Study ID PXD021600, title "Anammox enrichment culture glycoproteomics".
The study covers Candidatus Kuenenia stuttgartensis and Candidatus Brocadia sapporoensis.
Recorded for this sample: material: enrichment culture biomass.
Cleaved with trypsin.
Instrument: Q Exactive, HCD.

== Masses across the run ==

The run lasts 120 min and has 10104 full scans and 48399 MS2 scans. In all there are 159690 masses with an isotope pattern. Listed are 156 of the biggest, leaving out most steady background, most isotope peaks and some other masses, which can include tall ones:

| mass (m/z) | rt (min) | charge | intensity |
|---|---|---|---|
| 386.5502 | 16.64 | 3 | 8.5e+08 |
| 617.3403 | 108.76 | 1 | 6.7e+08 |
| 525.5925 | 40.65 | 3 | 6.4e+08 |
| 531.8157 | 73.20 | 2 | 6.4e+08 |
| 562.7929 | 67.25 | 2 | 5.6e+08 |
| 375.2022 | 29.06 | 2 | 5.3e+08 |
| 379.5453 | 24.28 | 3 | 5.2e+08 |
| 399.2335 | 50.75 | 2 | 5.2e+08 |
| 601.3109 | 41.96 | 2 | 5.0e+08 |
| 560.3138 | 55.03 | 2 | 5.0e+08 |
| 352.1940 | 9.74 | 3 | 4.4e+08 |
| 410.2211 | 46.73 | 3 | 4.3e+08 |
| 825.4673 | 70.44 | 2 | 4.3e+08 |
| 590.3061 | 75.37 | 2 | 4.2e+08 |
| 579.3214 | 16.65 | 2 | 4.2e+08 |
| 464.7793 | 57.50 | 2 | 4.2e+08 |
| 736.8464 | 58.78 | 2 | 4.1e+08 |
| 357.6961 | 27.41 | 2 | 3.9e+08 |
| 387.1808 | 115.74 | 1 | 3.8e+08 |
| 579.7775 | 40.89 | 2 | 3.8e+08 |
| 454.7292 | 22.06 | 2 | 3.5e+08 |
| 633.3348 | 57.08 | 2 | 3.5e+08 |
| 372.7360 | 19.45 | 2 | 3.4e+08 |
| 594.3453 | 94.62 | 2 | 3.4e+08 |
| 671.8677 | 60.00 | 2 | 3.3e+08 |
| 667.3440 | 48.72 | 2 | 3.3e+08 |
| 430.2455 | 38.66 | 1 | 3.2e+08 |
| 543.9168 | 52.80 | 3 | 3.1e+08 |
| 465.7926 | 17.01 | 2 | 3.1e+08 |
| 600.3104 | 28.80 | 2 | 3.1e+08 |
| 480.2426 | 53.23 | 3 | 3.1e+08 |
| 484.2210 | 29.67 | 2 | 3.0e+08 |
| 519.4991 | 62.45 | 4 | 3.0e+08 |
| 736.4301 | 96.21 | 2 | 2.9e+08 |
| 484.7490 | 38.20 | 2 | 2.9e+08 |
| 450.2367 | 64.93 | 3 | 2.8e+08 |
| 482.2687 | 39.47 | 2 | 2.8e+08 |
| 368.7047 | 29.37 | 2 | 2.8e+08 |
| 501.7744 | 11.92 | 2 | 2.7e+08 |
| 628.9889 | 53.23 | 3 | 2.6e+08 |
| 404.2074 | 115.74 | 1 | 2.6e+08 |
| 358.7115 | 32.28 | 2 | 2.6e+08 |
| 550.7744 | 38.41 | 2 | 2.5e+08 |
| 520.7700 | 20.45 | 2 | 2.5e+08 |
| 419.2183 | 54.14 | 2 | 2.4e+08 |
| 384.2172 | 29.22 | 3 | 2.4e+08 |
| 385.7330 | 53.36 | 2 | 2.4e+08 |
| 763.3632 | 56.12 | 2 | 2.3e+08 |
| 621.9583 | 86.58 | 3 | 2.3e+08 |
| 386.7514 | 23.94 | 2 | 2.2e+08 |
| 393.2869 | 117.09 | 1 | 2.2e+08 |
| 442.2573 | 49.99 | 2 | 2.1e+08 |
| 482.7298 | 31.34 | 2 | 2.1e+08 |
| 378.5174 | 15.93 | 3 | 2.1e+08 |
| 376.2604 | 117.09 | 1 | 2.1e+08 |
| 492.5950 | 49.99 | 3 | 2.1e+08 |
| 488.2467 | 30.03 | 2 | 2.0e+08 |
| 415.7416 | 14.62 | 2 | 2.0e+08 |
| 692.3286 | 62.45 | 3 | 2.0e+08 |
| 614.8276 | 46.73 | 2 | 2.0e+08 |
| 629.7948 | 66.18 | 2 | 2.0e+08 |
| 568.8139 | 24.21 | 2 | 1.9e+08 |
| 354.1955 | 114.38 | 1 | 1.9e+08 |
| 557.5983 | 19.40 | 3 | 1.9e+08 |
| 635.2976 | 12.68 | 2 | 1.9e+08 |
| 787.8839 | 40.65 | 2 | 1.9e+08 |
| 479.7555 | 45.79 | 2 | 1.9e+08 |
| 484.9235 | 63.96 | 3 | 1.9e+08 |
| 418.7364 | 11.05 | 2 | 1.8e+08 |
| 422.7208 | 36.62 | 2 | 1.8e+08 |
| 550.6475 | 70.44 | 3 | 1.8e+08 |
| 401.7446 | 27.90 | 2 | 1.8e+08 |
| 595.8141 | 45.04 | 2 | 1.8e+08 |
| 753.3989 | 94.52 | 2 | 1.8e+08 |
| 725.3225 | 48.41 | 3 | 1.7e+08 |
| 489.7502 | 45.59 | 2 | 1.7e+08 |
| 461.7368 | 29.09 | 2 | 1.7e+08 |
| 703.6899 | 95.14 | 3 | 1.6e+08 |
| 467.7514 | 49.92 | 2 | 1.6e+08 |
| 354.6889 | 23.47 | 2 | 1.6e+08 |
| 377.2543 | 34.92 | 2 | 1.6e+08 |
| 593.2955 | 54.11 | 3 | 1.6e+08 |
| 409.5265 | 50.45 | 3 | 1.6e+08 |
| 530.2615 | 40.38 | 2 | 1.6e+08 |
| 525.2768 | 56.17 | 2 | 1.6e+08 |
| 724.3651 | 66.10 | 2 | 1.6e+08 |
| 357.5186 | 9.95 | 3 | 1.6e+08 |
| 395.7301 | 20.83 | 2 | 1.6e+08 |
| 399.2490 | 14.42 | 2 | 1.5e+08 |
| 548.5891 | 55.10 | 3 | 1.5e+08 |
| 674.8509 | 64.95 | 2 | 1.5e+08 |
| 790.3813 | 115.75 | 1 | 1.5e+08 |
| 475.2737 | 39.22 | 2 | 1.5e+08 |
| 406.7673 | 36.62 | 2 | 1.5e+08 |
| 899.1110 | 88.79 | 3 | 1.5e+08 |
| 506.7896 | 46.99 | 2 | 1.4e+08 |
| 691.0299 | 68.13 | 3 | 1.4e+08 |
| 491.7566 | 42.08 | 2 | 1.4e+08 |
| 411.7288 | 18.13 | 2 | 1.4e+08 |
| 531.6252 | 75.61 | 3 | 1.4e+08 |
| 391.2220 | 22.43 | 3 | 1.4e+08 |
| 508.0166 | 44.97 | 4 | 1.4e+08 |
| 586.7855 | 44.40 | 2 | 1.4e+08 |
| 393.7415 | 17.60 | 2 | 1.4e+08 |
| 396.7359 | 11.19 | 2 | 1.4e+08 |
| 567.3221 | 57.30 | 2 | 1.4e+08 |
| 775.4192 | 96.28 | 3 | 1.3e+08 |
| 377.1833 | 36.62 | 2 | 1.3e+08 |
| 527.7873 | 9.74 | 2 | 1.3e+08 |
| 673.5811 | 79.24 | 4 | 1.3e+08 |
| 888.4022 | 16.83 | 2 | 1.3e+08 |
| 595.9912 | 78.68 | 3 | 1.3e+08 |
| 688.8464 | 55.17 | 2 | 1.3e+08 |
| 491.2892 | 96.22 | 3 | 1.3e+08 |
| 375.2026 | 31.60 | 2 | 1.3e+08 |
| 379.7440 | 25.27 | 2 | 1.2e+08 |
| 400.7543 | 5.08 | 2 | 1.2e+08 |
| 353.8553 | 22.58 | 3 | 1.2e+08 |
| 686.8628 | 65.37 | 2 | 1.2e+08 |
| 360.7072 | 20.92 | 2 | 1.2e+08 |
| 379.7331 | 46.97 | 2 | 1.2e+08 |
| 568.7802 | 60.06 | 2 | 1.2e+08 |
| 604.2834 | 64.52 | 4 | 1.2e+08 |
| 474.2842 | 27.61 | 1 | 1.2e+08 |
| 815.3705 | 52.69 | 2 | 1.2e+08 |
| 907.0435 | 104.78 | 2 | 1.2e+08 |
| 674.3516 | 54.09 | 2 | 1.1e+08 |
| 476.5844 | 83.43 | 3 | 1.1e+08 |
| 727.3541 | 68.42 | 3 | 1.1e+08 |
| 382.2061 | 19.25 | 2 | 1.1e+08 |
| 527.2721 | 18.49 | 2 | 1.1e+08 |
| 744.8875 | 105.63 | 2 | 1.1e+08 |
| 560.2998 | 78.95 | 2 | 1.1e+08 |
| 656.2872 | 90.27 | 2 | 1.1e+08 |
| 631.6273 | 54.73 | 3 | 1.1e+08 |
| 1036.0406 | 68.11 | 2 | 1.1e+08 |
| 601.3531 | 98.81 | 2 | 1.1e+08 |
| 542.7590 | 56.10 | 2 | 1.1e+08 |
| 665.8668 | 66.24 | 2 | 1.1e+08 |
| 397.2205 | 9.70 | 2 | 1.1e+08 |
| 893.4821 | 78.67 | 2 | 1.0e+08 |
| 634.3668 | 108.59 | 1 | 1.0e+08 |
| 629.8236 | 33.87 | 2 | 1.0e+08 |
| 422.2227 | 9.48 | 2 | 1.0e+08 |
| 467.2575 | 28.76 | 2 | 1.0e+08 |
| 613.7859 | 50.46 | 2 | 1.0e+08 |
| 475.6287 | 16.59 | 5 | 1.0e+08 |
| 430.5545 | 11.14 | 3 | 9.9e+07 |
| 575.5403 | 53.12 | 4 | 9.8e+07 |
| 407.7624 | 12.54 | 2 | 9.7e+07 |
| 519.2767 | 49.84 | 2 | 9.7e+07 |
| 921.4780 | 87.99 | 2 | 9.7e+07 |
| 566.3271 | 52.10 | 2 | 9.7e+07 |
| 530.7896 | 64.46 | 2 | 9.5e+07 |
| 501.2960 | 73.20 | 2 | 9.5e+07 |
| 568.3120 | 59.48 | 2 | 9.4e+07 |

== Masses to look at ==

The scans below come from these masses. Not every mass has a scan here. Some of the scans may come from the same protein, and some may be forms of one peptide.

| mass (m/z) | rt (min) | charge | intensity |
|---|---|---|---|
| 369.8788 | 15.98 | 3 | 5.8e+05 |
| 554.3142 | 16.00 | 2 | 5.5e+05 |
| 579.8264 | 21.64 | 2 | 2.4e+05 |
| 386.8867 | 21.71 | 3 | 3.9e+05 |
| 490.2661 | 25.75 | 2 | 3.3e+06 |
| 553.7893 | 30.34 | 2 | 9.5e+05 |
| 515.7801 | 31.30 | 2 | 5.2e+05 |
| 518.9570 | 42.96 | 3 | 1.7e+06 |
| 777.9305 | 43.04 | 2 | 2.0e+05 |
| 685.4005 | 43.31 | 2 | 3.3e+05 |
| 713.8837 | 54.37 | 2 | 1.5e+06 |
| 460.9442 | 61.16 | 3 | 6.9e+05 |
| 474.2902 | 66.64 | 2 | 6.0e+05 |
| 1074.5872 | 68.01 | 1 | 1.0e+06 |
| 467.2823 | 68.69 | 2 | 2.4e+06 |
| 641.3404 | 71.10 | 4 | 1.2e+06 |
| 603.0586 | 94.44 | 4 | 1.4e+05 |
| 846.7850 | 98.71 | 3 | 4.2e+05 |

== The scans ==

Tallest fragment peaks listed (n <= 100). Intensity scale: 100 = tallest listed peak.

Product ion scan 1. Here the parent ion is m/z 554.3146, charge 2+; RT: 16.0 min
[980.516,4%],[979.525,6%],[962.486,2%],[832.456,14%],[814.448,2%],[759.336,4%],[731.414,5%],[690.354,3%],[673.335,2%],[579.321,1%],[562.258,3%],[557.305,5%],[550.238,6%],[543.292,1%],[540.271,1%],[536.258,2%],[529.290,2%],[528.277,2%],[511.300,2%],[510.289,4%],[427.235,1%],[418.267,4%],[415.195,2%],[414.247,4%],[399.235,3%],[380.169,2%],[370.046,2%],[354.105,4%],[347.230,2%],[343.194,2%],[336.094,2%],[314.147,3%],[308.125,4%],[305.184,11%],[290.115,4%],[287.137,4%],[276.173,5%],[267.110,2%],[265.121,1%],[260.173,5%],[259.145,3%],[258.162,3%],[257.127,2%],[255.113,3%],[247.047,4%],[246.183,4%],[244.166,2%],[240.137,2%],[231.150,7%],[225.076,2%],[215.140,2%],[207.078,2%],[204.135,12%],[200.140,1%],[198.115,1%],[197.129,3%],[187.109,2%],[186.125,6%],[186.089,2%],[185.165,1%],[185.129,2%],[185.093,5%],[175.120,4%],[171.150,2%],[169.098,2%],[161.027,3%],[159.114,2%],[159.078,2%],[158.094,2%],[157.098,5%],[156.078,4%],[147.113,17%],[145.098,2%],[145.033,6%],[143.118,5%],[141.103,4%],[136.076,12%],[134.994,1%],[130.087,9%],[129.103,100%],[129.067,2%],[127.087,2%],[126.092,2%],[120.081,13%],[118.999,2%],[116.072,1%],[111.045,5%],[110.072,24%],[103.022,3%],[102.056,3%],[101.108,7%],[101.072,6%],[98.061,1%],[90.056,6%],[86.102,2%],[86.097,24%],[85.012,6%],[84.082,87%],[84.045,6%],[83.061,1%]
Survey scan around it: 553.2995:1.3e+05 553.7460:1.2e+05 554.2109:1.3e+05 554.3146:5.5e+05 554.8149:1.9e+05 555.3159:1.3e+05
Assignment: KFTGQQLTGK
Match confidence: 99%
Annotated peaks: 84.05 (imm Q-NH3) | 84.08 (imm K-NH3) | 86.10 (imm L/I) | 101.07 (imm Q) | 101.11 (a1) | 120.08 (imm F) | 129.10 (y1-H2O) | 130.09 (y1-NH3) | 147.11 (y1) | 186.13 (y2-H2O) | 187.11 (y2-NH3) | 204.14 (y2) | 258.16 (b2-H2O) | 259.15 (b2-NH3) | 276.17 (b2) | 287.14 (TGQ internal) | 305.18 (y3) | 314.15 (GQQ internal) | 415.20 (TGQQ internal) | 418.27 (y4) | 427.24 (GQQL internal) | 673.34 (b6-NH3) | 690.35 (b6) | 731.41 (y7) | 814.45 (y8-H2O) | 832.46 (y8) | 962.49 (y9-NH3) | 979.53 (y9)

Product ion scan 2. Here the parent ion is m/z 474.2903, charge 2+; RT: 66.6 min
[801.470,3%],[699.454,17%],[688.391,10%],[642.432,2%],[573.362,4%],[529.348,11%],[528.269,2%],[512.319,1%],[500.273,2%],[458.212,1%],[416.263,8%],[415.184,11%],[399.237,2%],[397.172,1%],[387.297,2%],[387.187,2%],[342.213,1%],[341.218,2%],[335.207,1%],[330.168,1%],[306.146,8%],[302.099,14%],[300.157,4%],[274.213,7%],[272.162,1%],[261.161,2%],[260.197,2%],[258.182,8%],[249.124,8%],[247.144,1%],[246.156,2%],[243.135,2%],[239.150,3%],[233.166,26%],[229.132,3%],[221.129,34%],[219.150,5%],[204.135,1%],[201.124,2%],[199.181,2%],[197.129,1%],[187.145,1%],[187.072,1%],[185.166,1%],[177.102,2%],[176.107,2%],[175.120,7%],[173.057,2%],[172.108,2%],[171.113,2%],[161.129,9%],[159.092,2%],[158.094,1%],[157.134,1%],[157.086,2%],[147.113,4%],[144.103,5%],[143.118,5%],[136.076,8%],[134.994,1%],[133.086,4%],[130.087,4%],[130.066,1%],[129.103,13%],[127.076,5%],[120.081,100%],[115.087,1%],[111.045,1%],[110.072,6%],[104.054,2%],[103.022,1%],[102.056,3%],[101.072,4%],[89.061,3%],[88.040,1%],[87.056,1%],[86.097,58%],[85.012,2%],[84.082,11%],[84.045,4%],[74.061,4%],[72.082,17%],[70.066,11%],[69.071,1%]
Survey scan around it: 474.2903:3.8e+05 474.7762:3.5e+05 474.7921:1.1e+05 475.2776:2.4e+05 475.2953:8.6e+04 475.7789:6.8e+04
Assignment: TFGIIGLGR[+14.0157]
Match confidence: 55%
Annotated peaks: 74.06 (a1) | 86.10 (imm L/I) | 120.08 (imm F) | 143.12 (GI-CO internal) | 171.11 (GI internal) | 172.11 (y1-NH3) | 221.13 (a2) | 229.13 (y2-NH3) | 246.16 (y2) | 249.12 (b2) | 306.15 (b3) | 341.22 (GIIG internal) | 342.21 (y3-NH3) | 399.24 (y4-NH3) | 416.26 (y4) | 512.32 (y5-NH3) | 529.35 (y5) | 642.43 (y6) | 699.45 (y7)

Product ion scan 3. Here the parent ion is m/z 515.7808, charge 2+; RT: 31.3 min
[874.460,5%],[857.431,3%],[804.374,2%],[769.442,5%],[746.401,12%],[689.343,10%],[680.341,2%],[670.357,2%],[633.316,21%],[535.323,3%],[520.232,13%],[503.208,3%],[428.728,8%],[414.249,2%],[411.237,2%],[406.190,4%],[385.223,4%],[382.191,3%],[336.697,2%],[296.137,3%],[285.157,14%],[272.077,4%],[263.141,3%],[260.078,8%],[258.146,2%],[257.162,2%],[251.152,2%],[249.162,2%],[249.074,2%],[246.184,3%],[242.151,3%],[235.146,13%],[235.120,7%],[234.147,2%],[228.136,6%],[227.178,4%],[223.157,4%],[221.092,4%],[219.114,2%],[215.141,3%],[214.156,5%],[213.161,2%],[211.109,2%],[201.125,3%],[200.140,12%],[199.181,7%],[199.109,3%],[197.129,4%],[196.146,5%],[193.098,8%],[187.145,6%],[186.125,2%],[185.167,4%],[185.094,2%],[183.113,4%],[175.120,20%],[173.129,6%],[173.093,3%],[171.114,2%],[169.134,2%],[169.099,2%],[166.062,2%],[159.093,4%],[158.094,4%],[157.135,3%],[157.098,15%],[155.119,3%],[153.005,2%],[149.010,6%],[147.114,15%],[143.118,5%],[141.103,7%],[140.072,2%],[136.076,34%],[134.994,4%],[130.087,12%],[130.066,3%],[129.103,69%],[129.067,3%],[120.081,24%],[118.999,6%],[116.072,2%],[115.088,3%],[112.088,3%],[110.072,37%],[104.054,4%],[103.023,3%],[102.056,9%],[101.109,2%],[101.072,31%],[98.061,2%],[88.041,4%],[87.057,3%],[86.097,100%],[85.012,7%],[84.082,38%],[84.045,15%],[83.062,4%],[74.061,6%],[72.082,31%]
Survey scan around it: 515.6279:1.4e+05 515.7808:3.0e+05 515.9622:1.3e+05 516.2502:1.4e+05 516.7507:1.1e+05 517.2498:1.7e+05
Assignment: GVQIINC[+57.0215]AR
Match confidence: 99%
Annotated peaks: 72.08 (imm V) | 84.05 (imm Q-NH3) | 86.10 (imm L/I) | 87.06 (imm N) | 101.07 (imm Q) | 112.09 (imm R-NH3) | 129.10 (a2) | 157.10 (b2) | 158.09 (y1-NH3) | 175.12 (y1) | 257.16 (a3) | 285.16 (b3) | 406.19 (y3) | 503.21 (y4-NH3) | 520.23 (y4) | 633.32 (y5) | 746.40 (y6) | 857.43 (y7-NH3) | 874.46 (y7)

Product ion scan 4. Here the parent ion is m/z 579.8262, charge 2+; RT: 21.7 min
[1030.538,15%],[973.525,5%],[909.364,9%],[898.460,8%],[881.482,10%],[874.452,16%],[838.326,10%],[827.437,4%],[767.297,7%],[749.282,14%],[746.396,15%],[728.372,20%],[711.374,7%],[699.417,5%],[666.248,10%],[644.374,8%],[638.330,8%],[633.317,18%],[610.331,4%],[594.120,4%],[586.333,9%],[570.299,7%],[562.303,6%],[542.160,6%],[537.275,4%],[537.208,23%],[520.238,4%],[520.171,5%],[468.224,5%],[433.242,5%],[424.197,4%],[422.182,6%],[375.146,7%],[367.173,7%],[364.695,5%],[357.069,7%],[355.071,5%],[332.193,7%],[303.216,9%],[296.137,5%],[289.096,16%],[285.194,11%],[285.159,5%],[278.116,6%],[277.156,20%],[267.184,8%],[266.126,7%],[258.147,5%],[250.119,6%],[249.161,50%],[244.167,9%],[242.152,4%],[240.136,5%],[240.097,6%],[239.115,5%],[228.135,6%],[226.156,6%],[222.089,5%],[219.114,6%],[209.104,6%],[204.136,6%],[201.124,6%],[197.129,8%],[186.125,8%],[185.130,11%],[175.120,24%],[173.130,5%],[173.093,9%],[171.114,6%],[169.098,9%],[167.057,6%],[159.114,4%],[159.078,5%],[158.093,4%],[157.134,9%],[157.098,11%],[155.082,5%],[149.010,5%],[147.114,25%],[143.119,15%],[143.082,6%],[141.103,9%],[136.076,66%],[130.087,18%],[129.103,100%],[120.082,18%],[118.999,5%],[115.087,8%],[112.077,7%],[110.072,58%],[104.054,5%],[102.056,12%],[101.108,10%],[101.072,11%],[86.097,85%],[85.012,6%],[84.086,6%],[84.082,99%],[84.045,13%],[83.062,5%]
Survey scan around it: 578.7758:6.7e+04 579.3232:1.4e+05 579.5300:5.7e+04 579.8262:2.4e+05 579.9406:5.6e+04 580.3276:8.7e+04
Against scan 3, this peptide measures about 128.09 Da heavier. Shared peaks include scan 3's y1, y4, y5, y6 and y7. Moved by the same mass: that scan's b2 to 285.19 (b3 here).
Assignment: KGVQIINC[+57.0215]AR
Match confidence: 99%
Annotated peaks: 84.05 (imm Q-NH3) | 84.08 (imm K-NH3) | 86.10 (imm L/I) | 101.07 (imm Q) | 101.11 (a1) | 158.09 (y1-NH3) | 169.10 (b2-NH3) | 175.12 (y1) | 186.13 (b2) | 267.18 (b3-H2O) | 285.19 (b3) | 520.24 (y4) | 633.32 (y5) | 746.40 (y6) | 874.45 (y7) | 973.53 (y8) | 1030.54 (y9)

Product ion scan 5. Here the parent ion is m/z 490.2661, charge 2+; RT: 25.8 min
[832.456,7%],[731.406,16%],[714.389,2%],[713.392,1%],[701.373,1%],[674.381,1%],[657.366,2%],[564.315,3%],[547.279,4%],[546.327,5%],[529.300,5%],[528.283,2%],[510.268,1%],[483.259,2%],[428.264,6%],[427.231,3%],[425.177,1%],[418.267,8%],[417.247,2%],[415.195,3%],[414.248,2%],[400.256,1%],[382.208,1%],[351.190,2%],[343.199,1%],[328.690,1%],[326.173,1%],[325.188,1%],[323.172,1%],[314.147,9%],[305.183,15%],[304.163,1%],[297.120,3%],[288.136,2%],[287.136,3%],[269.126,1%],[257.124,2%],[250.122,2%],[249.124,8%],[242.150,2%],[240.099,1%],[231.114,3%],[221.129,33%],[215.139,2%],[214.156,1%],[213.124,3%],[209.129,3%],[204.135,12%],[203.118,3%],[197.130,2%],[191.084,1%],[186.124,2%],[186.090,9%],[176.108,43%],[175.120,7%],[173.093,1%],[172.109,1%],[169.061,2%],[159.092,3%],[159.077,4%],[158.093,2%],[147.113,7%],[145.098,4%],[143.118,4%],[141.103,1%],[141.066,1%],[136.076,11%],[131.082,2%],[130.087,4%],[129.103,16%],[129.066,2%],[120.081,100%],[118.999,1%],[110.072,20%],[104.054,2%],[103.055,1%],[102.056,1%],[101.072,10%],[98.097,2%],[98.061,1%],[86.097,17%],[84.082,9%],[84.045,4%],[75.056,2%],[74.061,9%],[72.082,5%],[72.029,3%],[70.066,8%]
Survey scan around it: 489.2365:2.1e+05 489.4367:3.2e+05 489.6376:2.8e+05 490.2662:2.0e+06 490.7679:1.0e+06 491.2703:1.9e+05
Against scan 1, this peptide measures about 128.10 Da lighter. Recurring here: scan 1's y1, y2, y3, y4, y7 and y8.
Assignment: FTGQQLTGK
Match confidence: 99%
Annotated peaks: 74.06 (imm T) | 84.05 (imm Q-NH3) | 84.08 (imm K-NH3) | 86.10 (imm L/I) | 101.07 (imm Q) | 120.08 (imm F) | 129.10 (y1-H2O) | 130.09 (y1-NH3) | 131.08 (TG-CO internal) | 141.07 (TG-H2O internal) | 147.11 (y1) | 158.09 (GQ-CO internal) | 159.08 (TG internal) | 186.09 (GQ internal) | 186.12 (y2-H2O) | 197.13 (LT-H2O internal) | 204.14 (y2) | 214.16 (QL-CO internal) | 215.14 (LT internal) | 221.13 (a2) | 231.11 (b2-H2O) | 242.15 (QL internal) | 249.12 (b2) | 257.12 (QQ internal) | 269.13 (TGQ-H2O internal) | 287.14 (TGQ internal) | 288.14 (b3-H2O) | 305.18 (y3) | 314.15 (GQQ internal) | 325.19 (QLT-H2O internal) | 328.69 (y6-H2O++) | 343.20 (QLT internal) | 400.26 (y4-H2O) | 415.20 (TGQQ internal) | 418.27 (y4) | 427.23 (GQQL internal) | 529.30 (y5-NH3) | 546.33 (y5) | 674.38 (y6) | 713.39 (y7-H2O) | 731.41 (y7) | 832.46 (y8)

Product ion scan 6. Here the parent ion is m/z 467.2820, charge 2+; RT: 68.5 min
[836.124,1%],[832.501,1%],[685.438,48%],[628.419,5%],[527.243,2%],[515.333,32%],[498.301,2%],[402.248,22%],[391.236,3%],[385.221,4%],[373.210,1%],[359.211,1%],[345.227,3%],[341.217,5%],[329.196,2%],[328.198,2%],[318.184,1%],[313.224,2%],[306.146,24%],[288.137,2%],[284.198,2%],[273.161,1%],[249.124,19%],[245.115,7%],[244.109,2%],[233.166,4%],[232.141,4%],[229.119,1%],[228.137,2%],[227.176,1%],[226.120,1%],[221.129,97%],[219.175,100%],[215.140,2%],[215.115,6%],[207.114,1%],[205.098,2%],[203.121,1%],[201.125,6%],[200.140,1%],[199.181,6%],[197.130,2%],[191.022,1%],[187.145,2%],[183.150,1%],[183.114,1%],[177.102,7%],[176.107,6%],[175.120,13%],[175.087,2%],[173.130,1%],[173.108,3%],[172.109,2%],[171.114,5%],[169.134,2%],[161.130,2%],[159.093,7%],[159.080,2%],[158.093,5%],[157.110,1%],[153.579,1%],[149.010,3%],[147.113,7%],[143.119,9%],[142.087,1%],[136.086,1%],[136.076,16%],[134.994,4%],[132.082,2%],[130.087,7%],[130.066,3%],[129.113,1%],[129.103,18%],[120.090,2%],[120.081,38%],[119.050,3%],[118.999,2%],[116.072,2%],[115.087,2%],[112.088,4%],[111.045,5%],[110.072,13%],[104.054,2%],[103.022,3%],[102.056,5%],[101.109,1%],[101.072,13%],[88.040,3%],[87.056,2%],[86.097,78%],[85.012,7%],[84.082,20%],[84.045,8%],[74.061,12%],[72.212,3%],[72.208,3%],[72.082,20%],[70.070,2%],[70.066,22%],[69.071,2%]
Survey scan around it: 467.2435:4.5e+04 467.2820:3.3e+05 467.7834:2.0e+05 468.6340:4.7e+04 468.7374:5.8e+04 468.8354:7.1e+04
Assignment: TFGIIGLGR
Match confidence: 99%
Annotated peaks: 74.06 (a1) | 86.10 (imm L/I) | 112.09 (imm R-NH3) | 120.08 (imm F) | 129.11 (imm R) | 143.12 (GI-CO internal) | 157.11 (y1-H2O) | 158.09 (y1-NH3) | 171.11 (GI internal) | 175.12 (y1) | 177.10 (FG-CO internal) | 199.18 (II-CO internal) | 205.10 (FG internal) | 215.12 (y2-NH3) | 221.13 (a2) | 227.18 (II internal) | 228.14 (GLG internal) | 232.14 (y2) | 249.12 (b2) | 284.20 (GII internal) | 288.14 (b3-H2O) | 306.15 (b3) | 318.18 (FGI internal) | 328.20 (y3-NH3) | 341.22 (GIIG internal) | 345.23 (y3) | 385.22 (y4-NH3) | 402.25 (y4) | 498.30 (y5-NH3) | 515.33 (y5) | 628.42 (y6) | 685.44 (y7) | 832.50 (y8)

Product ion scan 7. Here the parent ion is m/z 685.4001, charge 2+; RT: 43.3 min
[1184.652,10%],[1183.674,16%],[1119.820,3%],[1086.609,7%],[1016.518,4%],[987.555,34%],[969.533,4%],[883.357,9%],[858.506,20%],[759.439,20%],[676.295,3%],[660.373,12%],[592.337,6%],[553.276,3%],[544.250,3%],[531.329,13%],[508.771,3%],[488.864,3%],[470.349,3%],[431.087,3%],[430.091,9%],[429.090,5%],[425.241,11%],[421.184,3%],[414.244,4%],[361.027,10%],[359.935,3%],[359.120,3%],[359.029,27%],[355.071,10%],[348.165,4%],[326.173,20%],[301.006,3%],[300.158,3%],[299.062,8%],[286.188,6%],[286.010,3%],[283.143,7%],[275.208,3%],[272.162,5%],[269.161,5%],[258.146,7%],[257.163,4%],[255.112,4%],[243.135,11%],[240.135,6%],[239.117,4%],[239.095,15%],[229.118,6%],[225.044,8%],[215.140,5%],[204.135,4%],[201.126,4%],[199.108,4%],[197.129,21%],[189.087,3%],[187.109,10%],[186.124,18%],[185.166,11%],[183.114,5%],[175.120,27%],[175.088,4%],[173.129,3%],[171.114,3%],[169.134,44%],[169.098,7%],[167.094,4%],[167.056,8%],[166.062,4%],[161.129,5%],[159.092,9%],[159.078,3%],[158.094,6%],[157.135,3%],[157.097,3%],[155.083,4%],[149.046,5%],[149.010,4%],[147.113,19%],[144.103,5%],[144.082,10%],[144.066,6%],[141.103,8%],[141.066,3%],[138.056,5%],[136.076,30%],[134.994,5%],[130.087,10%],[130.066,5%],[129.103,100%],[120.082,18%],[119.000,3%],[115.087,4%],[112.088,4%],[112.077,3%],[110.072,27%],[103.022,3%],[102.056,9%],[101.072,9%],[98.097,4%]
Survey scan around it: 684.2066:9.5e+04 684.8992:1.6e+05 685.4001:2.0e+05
Assignment: GKPVEVVEGSVLR selected as M+1
Match confidence: 99%
Annotated peaks: 102.06 (imm E) | 112.09 (imm R-NH3) | 158.09 (y1-NH3) | 169.10 (b2-NH3) | 175.12 (y1) | 186.12 (b2) | 326.17 (PVE internal) | 425.24 (PVEV internal) | 531.33 (y5) | 592.34 (y11++) | 660.37 (y6) | 759.44 (y7) | 858.51 (y8) | 969.53 (y9-H2O) | 987.56 (y9) | 1086.61 (y10) | 1183.67 (y11)

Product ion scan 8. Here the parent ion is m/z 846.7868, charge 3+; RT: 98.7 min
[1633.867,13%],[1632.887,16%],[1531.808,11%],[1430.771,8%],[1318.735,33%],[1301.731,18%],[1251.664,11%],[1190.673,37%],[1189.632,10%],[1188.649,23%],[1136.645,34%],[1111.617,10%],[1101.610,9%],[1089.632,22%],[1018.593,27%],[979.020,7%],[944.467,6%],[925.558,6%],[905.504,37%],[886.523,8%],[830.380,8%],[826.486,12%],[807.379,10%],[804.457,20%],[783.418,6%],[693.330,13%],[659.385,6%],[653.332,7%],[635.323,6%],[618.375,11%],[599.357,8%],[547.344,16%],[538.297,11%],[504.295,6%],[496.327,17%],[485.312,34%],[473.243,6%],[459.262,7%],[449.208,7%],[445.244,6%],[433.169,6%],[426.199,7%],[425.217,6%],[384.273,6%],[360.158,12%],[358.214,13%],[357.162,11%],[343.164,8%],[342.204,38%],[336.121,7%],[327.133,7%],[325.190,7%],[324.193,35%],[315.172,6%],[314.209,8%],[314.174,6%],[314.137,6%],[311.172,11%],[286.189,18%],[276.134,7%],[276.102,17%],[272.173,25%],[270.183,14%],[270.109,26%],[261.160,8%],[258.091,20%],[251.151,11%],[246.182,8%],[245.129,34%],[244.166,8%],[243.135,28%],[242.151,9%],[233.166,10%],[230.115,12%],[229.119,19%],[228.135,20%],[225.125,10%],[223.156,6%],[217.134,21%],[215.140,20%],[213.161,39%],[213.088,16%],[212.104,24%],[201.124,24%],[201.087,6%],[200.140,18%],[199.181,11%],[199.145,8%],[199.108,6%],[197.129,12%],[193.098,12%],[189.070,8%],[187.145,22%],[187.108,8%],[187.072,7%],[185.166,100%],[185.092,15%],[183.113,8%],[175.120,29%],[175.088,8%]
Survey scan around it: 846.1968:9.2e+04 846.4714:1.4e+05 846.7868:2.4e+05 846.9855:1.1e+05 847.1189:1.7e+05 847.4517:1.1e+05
Assignment: VIGYDPFITTEISSQYNIHIVK selected as M+1
Match confidence: 99%
Annotated peaks: 185.17 (a2) | 213.16 (b2) | 246.18 (y2) | 270.18 (b3) | 496.33 (y4) | 886.52 (y7) | 1101.61 (y9) | 1188.65 (y10) | 1301.73 (y11) | 1430.77 (y12) | 1531.81 (y13) | 1632.89 (y14)

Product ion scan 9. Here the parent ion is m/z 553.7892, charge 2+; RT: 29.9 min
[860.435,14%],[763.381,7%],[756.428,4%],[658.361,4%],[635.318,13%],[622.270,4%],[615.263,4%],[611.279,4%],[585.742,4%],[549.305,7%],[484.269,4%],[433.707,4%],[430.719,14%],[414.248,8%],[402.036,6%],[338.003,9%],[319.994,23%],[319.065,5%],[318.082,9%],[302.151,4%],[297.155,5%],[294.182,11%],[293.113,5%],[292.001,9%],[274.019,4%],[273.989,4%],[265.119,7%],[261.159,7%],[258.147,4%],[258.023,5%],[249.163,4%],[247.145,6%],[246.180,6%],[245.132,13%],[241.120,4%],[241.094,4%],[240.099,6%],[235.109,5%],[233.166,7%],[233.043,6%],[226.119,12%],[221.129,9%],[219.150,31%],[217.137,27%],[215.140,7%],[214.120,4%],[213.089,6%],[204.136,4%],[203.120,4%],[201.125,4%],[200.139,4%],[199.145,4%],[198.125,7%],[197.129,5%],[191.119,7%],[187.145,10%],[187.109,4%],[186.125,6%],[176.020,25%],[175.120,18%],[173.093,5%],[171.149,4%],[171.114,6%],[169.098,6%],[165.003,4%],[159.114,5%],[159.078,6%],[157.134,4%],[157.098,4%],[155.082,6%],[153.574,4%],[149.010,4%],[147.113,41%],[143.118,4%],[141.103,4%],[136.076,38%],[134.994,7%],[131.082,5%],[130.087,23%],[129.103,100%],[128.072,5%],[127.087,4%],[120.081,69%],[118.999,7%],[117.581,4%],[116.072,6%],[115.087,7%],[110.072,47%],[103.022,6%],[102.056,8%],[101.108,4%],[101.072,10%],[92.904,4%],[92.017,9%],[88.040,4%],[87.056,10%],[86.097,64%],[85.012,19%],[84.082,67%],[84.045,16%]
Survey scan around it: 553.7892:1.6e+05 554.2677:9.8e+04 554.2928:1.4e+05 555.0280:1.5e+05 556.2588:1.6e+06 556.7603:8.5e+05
Assignment: FVPQAC[+57.0215]ASVK
Match confidence: 70%
Annotated peaks: 84.05 (imm Q-NH3) | 84.08 (imm K-NH3) | 101.07 (imm Q) | 101.11 (imm K) | 120.08 (imm F) | 129.10 (y1-H2O) | 130.09 (y1-NH3) | 147.11 (y1) | 219.15 (a2) | 246.18 (y2) | 247.15 (b2) | 430.72 (y8++) | 635.32 (y6) | 763.38 (y7) | 860.44 (y8)

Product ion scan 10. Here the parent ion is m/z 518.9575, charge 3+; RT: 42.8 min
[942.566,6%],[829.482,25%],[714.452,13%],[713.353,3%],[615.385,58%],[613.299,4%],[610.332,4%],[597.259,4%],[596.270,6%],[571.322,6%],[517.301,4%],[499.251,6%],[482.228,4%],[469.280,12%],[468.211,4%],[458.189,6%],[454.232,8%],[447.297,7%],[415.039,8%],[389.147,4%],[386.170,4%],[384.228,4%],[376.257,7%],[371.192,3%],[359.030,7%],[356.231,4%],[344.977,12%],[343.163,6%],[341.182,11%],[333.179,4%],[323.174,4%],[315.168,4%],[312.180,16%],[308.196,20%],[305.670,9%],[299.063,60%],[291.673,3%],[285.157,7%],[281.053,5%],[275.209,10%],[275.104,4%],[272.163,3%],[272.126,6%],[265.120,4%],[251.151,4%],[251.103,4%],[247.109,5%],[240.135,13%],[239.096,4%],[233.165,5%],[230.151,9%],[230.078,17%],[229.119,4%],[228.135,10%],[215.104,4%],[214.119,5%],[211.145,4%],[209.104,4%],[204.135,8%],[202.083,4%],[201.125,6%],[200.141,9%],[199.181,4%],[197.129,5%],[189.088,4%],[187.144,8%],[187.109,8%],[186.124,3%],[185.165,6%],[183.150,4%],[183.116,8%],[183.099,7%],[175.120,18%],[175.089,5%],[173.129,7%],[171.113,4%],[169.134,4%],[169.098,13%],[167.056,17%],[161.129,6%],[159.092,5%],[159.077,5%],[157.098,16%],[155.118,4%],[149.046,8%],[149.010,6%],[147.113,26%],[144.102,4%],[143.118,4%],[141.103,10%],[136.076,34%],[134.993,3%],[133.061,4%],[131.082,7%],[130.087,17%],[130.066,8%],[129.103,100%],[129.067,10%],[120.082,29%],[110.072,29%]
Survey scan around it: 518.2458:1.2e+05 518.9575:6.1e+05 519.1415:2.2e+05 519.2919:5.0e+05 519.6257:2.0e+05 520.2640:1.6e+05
Assignment: AGVGVDNIDVPAATKK
Match confidence: 99%
Annotated peaks: 129.07 (b2) | 129.10 (y1-H2O) | 130.09 (y1-NH3) | 147.11 (y1) | 200.14 (a3) | 214.12 (GVG internal) | 228.14 (b3) | 240.14 (PAA internal) | 272.13 (GVD internal) | 275.21 (y2) | 285.16 (b4) | 308.20 (y6++) | 341.18 (PAAT internal) | 343.16 (DNI internal) | 356.23 (a5) | 371.19 (VGVD internal) | 376.26 (y3) | 384.23 (b5) | 386.17 (GVDN internal) | 447.30 (y4) | 458.19 (DNID internal) | 469.28 (PAATK internal) | 499.25 (b6) | 596.27 (b7-NH3) | 613.30 (b7) | 615.39 (y6) | 714.45 (y7) | 829.48 (y8) | 942.57 (y9)

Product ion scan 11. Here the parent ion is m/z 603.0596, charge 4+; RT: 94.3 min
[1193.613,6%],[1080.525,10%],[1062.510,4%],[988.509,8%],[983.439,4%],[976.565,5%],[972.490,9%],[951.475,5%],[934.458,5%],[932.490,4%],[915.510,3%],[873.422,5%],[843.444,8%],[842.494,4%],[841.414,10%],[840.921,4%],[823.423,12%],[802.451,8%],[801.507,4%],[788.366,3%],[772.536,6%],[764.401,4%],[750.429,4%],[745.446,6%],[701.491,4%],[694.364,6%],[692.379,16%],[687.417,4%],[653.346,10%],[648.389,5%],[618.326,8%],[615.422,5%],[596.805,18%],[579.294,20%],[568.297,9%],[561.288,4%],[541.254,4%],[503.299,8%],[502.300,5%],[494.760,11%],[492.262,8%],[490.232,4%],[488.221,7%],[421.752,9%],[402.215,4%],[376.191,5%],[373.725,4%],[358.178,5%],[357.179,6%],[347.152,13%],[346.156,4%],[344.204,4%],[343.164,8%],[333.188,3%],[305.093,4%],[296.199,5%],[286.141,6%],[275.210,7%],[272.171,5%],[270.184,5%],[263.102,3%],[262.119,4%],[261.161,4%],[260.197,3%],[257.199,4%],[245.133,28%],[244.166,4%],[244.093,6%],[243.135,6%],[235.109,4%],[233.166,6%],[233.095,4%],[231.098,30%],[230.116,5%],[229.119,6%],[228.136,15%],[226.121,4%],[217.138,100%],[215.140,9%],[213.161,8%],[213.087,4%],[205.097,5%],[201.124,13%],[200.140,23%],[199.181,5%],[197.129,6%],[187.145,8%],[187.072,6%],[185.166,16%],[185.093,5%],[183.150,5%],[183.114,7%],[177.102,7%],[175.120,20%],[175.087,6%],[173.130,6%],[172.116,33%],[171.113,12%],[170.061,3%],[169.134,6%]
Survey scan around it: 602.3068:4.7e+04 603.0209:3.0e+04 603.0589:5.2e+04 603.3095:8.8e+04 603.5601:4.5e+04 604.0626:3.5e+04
Assignment: MIVADAKPFNEIEQMLSGC[+57.0215]KK
Match confidence: 99%
Annotated peaks: 217.14 (a2) | 245.13 (b2) | 257.20 (y2-H2O) | 275.21 (y2) | 286.14 (VAD internal) | 305.09 (SGC[+57.0215] internal) | 344.20 (b3) | 346.16 (GC[+57.0215]K internal) | 357.18 (NEI internal) | 488.22 (PFNE internal) | 492.26 (y4) | 561.29 (y5-H2O) | 579.29 (y5) | 692.38 (y6) | 823.42 (y7) | 840.92 (y14++) | 934.46 (y8-NH3) | 951.48 (y8) | 1062.51 (y9-H2O) | 1080.53 (y9) | 1193.61 (y10)

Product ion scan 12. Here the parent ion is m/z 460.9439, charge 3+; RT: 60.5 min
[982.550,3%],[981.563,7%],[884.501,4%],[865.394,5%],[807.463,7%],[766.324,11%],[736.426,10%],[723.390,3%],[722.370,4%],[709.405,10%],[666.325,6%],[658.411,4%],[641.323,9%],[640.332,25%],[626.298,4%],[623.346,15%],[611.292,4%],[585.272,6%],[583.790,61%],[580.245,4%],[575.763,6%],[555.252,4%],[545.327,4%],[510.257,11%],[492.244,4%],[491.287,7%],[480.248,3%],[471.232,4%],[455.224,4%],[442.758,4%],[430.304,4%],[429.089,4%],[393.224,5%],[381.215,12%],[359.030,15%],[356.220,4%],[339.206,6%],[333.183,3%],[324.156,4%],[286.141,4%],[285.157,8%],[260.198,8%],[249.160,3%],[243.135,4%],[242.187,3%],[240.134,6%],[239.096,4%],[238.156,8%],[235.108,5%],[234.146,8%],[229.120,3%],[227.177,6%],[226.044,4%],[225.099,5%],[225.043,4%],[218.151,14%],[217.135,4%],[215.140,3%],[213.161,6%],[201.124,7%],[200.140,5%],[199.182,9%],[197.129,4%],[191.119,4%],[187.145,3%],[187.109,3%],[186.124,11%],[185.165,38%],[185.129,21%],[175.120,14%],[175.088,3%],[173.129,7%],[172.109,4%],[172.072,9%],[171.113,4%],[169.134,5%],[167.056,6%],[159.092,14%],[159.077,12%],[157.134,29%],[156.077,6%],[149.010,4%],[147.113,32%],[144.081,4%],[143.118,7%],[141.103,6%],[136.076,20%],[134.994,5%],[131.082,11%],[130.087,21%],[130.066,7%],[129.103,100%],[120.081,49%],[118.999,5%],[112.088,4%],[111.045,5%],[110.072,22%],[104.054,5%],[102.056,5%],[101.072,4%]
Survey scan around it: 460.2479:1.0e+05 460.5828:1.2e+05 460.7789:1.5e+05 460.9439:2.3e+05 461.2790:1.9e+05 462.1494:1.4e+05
Assignment: TGLKPPELDAVIK
Match confidence: 90%
Annotated peaks: 102.06 (imm E) | 129.10 (y1-H2O) | 130.09 (y1-NH3) | 131.08 (a2) | 147.11 (y1) | 159.08 (b2) | 242.19 (y2-H2O) | 249.16 (b5++) | 260.20 (y2) | 430.30 (y4) | 442.76 (y8++) | 491.29 (y9++) | 545.33 (y5) | 658.41 (y6) | 884.50 (y8) | 981.56 (y9)

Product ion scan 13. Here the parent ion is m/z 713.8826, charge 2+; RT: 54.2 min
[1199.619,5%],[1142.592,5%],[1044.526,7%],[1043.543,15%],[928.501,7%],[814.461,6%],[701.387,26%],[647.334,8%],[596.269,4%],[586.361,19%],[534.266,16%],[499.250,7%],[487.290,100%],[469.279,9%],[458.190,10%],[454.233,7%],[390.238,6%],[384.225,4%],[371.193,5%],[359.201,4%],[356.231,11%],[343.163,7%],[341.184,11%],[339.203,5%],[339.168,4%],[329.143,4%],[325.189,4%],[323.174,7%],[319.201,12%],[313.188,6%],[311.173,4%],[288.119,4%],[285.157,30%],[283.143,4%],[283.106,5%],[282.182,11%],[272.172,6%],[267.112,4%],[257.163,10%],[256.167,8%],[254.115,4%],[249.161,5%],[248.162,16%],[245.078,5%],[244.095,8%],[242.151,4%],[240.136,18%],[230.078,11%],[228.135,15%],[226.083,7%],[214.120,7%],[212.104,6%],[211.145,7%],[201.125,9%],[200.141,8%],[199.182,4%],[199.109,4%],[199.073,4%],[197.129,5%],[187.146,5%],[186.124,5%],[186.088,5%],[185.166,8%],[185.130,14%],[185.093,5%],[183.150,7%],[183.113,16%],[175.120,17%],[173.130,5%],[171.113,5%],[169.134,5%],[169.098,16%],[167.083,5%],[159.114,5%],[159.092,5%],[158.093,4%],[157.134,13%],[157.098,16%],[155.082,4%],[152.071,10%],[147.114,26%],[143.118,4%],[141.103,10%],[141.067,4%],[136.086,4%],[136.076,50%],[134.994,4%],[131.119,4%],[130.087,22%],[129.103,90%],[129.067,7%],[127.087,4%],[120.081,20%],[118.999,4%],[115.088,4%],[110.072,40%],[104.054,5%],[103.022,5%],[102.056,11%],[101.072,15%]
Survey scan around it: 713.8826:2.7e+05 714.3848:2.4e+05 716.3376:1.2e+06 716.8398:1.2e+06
Relative to scan 10, the neutral mass is about 128.10 Da lighter. Shared peaks include scan 10's b2, b3, b4, b5, b6 and y1. Moved by the same mass: scan 10's y3 to 248.16 (y2 here), y4 to 319.20 (y3 here), y6 to 487.29 (y5 here), y7 to 586.36 (y6 here), y8 to 701.39 (y7 here).
Assignment: AGVGVDNIDVPAATK
Match confidence: 99%
Annotated peaks: 101.07 (a2) | 129.07 (b2) | 129.10 (y1-H2O) | 130.09 (y1-NH3) | 147.11 (y1) | 200.14 (a3) | 214.12 (GVG internal) | 228.14 (b3) | 240.14 (PAA internal) | 248.16 (y2) | 256.17 (VGV internal) | 257.16 (a4) | 285.16 (b4) | 313.19 (GVGV internal) | 319.20 (y3) | 339.20 (VPAA internal) | 341.18 (PAAT internal) | 343.16 (DNI internal) | 356.23 (a5) | 371.19 (VGVD internal) | 384.23 (b5) | 390.24 (y4) | 458.19 (DNID internal) | 469.28 (y5-H2O) | 487.29 (y5) | 499.25 (b6) | 586.36 (y6) | 596.27 (b7-NH3) | 701.39 (y7) | 814.46 (y8) | 928.50 (y9) | 1043.54 (y10) | 1142.59 (y11) | 1199.62 (y12)

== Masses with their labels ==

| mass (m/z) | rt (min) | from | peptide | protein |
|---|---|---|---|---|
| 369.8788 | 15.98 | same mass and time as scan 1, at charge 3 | KFTGQQLTGK | serA |
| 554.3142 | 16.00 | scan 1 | KFTGQQLTGK | serA |
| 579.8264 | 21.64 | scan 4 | KGVQIINC[+57.0215]AR | serA |
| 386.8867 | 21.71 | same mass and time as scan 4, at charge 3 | KGVQIINC[+57.0215]AR | serA |
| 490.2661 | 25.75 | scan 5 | FTGQQLTGK | serA |
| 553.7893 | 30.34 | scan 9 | FVPQAC[+57.0215]ASVK (uncertain) | serA, if the peptide is right |
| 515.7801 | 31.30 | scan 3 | GVQIINC[+57.0215]AR | serA |
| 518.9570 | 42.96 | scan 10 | AGVGVDNIDVPAATKK | serA |
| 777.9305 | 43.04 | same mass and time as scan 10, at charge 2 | AGVGVDNIDVPAATKK | serA |
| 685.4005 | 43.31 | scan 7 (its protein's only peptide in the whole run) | GKPVEVVEGSVLR selected as M+1 | Methylene-tetrahydrofolate reductase C-terminal-like domain-containing protein (A0A6G7GJG2) (rests on one peptide) |
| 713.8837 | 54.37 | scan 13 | AGVGVDNIDVPAATK | serA |
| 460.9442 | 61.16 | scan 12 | TGLKPPELDAVIK | serA |
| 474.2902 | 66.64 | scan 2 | TFGIIGLGR[+14.0157] (uncertain) | serA, if the peptide is right |
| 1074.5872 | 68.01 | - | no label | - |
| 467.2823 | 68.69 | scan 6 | TFGIIGLGR | serA |
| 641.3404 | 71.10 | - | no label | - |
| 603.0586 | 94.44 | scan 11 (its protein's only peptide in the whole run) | MIVADAKPFNEIEQMLSGC[+57.0215]KK | Methylene-tetrahydrofolate reductase C-terminal-like domain-containing protein (A0A6G7GJG2) (rests on one peptide) |
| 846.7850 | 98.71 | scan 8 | VIGYDPFITTEISSQYNIHIVK selected as M+1 | serA |

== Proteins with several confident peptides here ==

- Scans 1, 3, 4, 5, 6, 8, 10, 12 and 13: 9 peptides of D-3-phosphoglycerate dehydrogenase (serA, Q1PZY1, Kuenenia stuttgartiensis). These scans cover residues 37-49, 79-94, 140-158, 174-195 and 231-240 of its 535 residues. Scans 2 and 9 may belong here too.
- Scans 7 and 11: 2 peptides of Methylene-tetrahydrofolate reductase C-terminal-like domain-containing protein (KsCSTR_01050, A0A6G7GJG2, Kuenenia stuttgartiensis). These scans cover residues 1-21 and 57-69 of its 227 residues.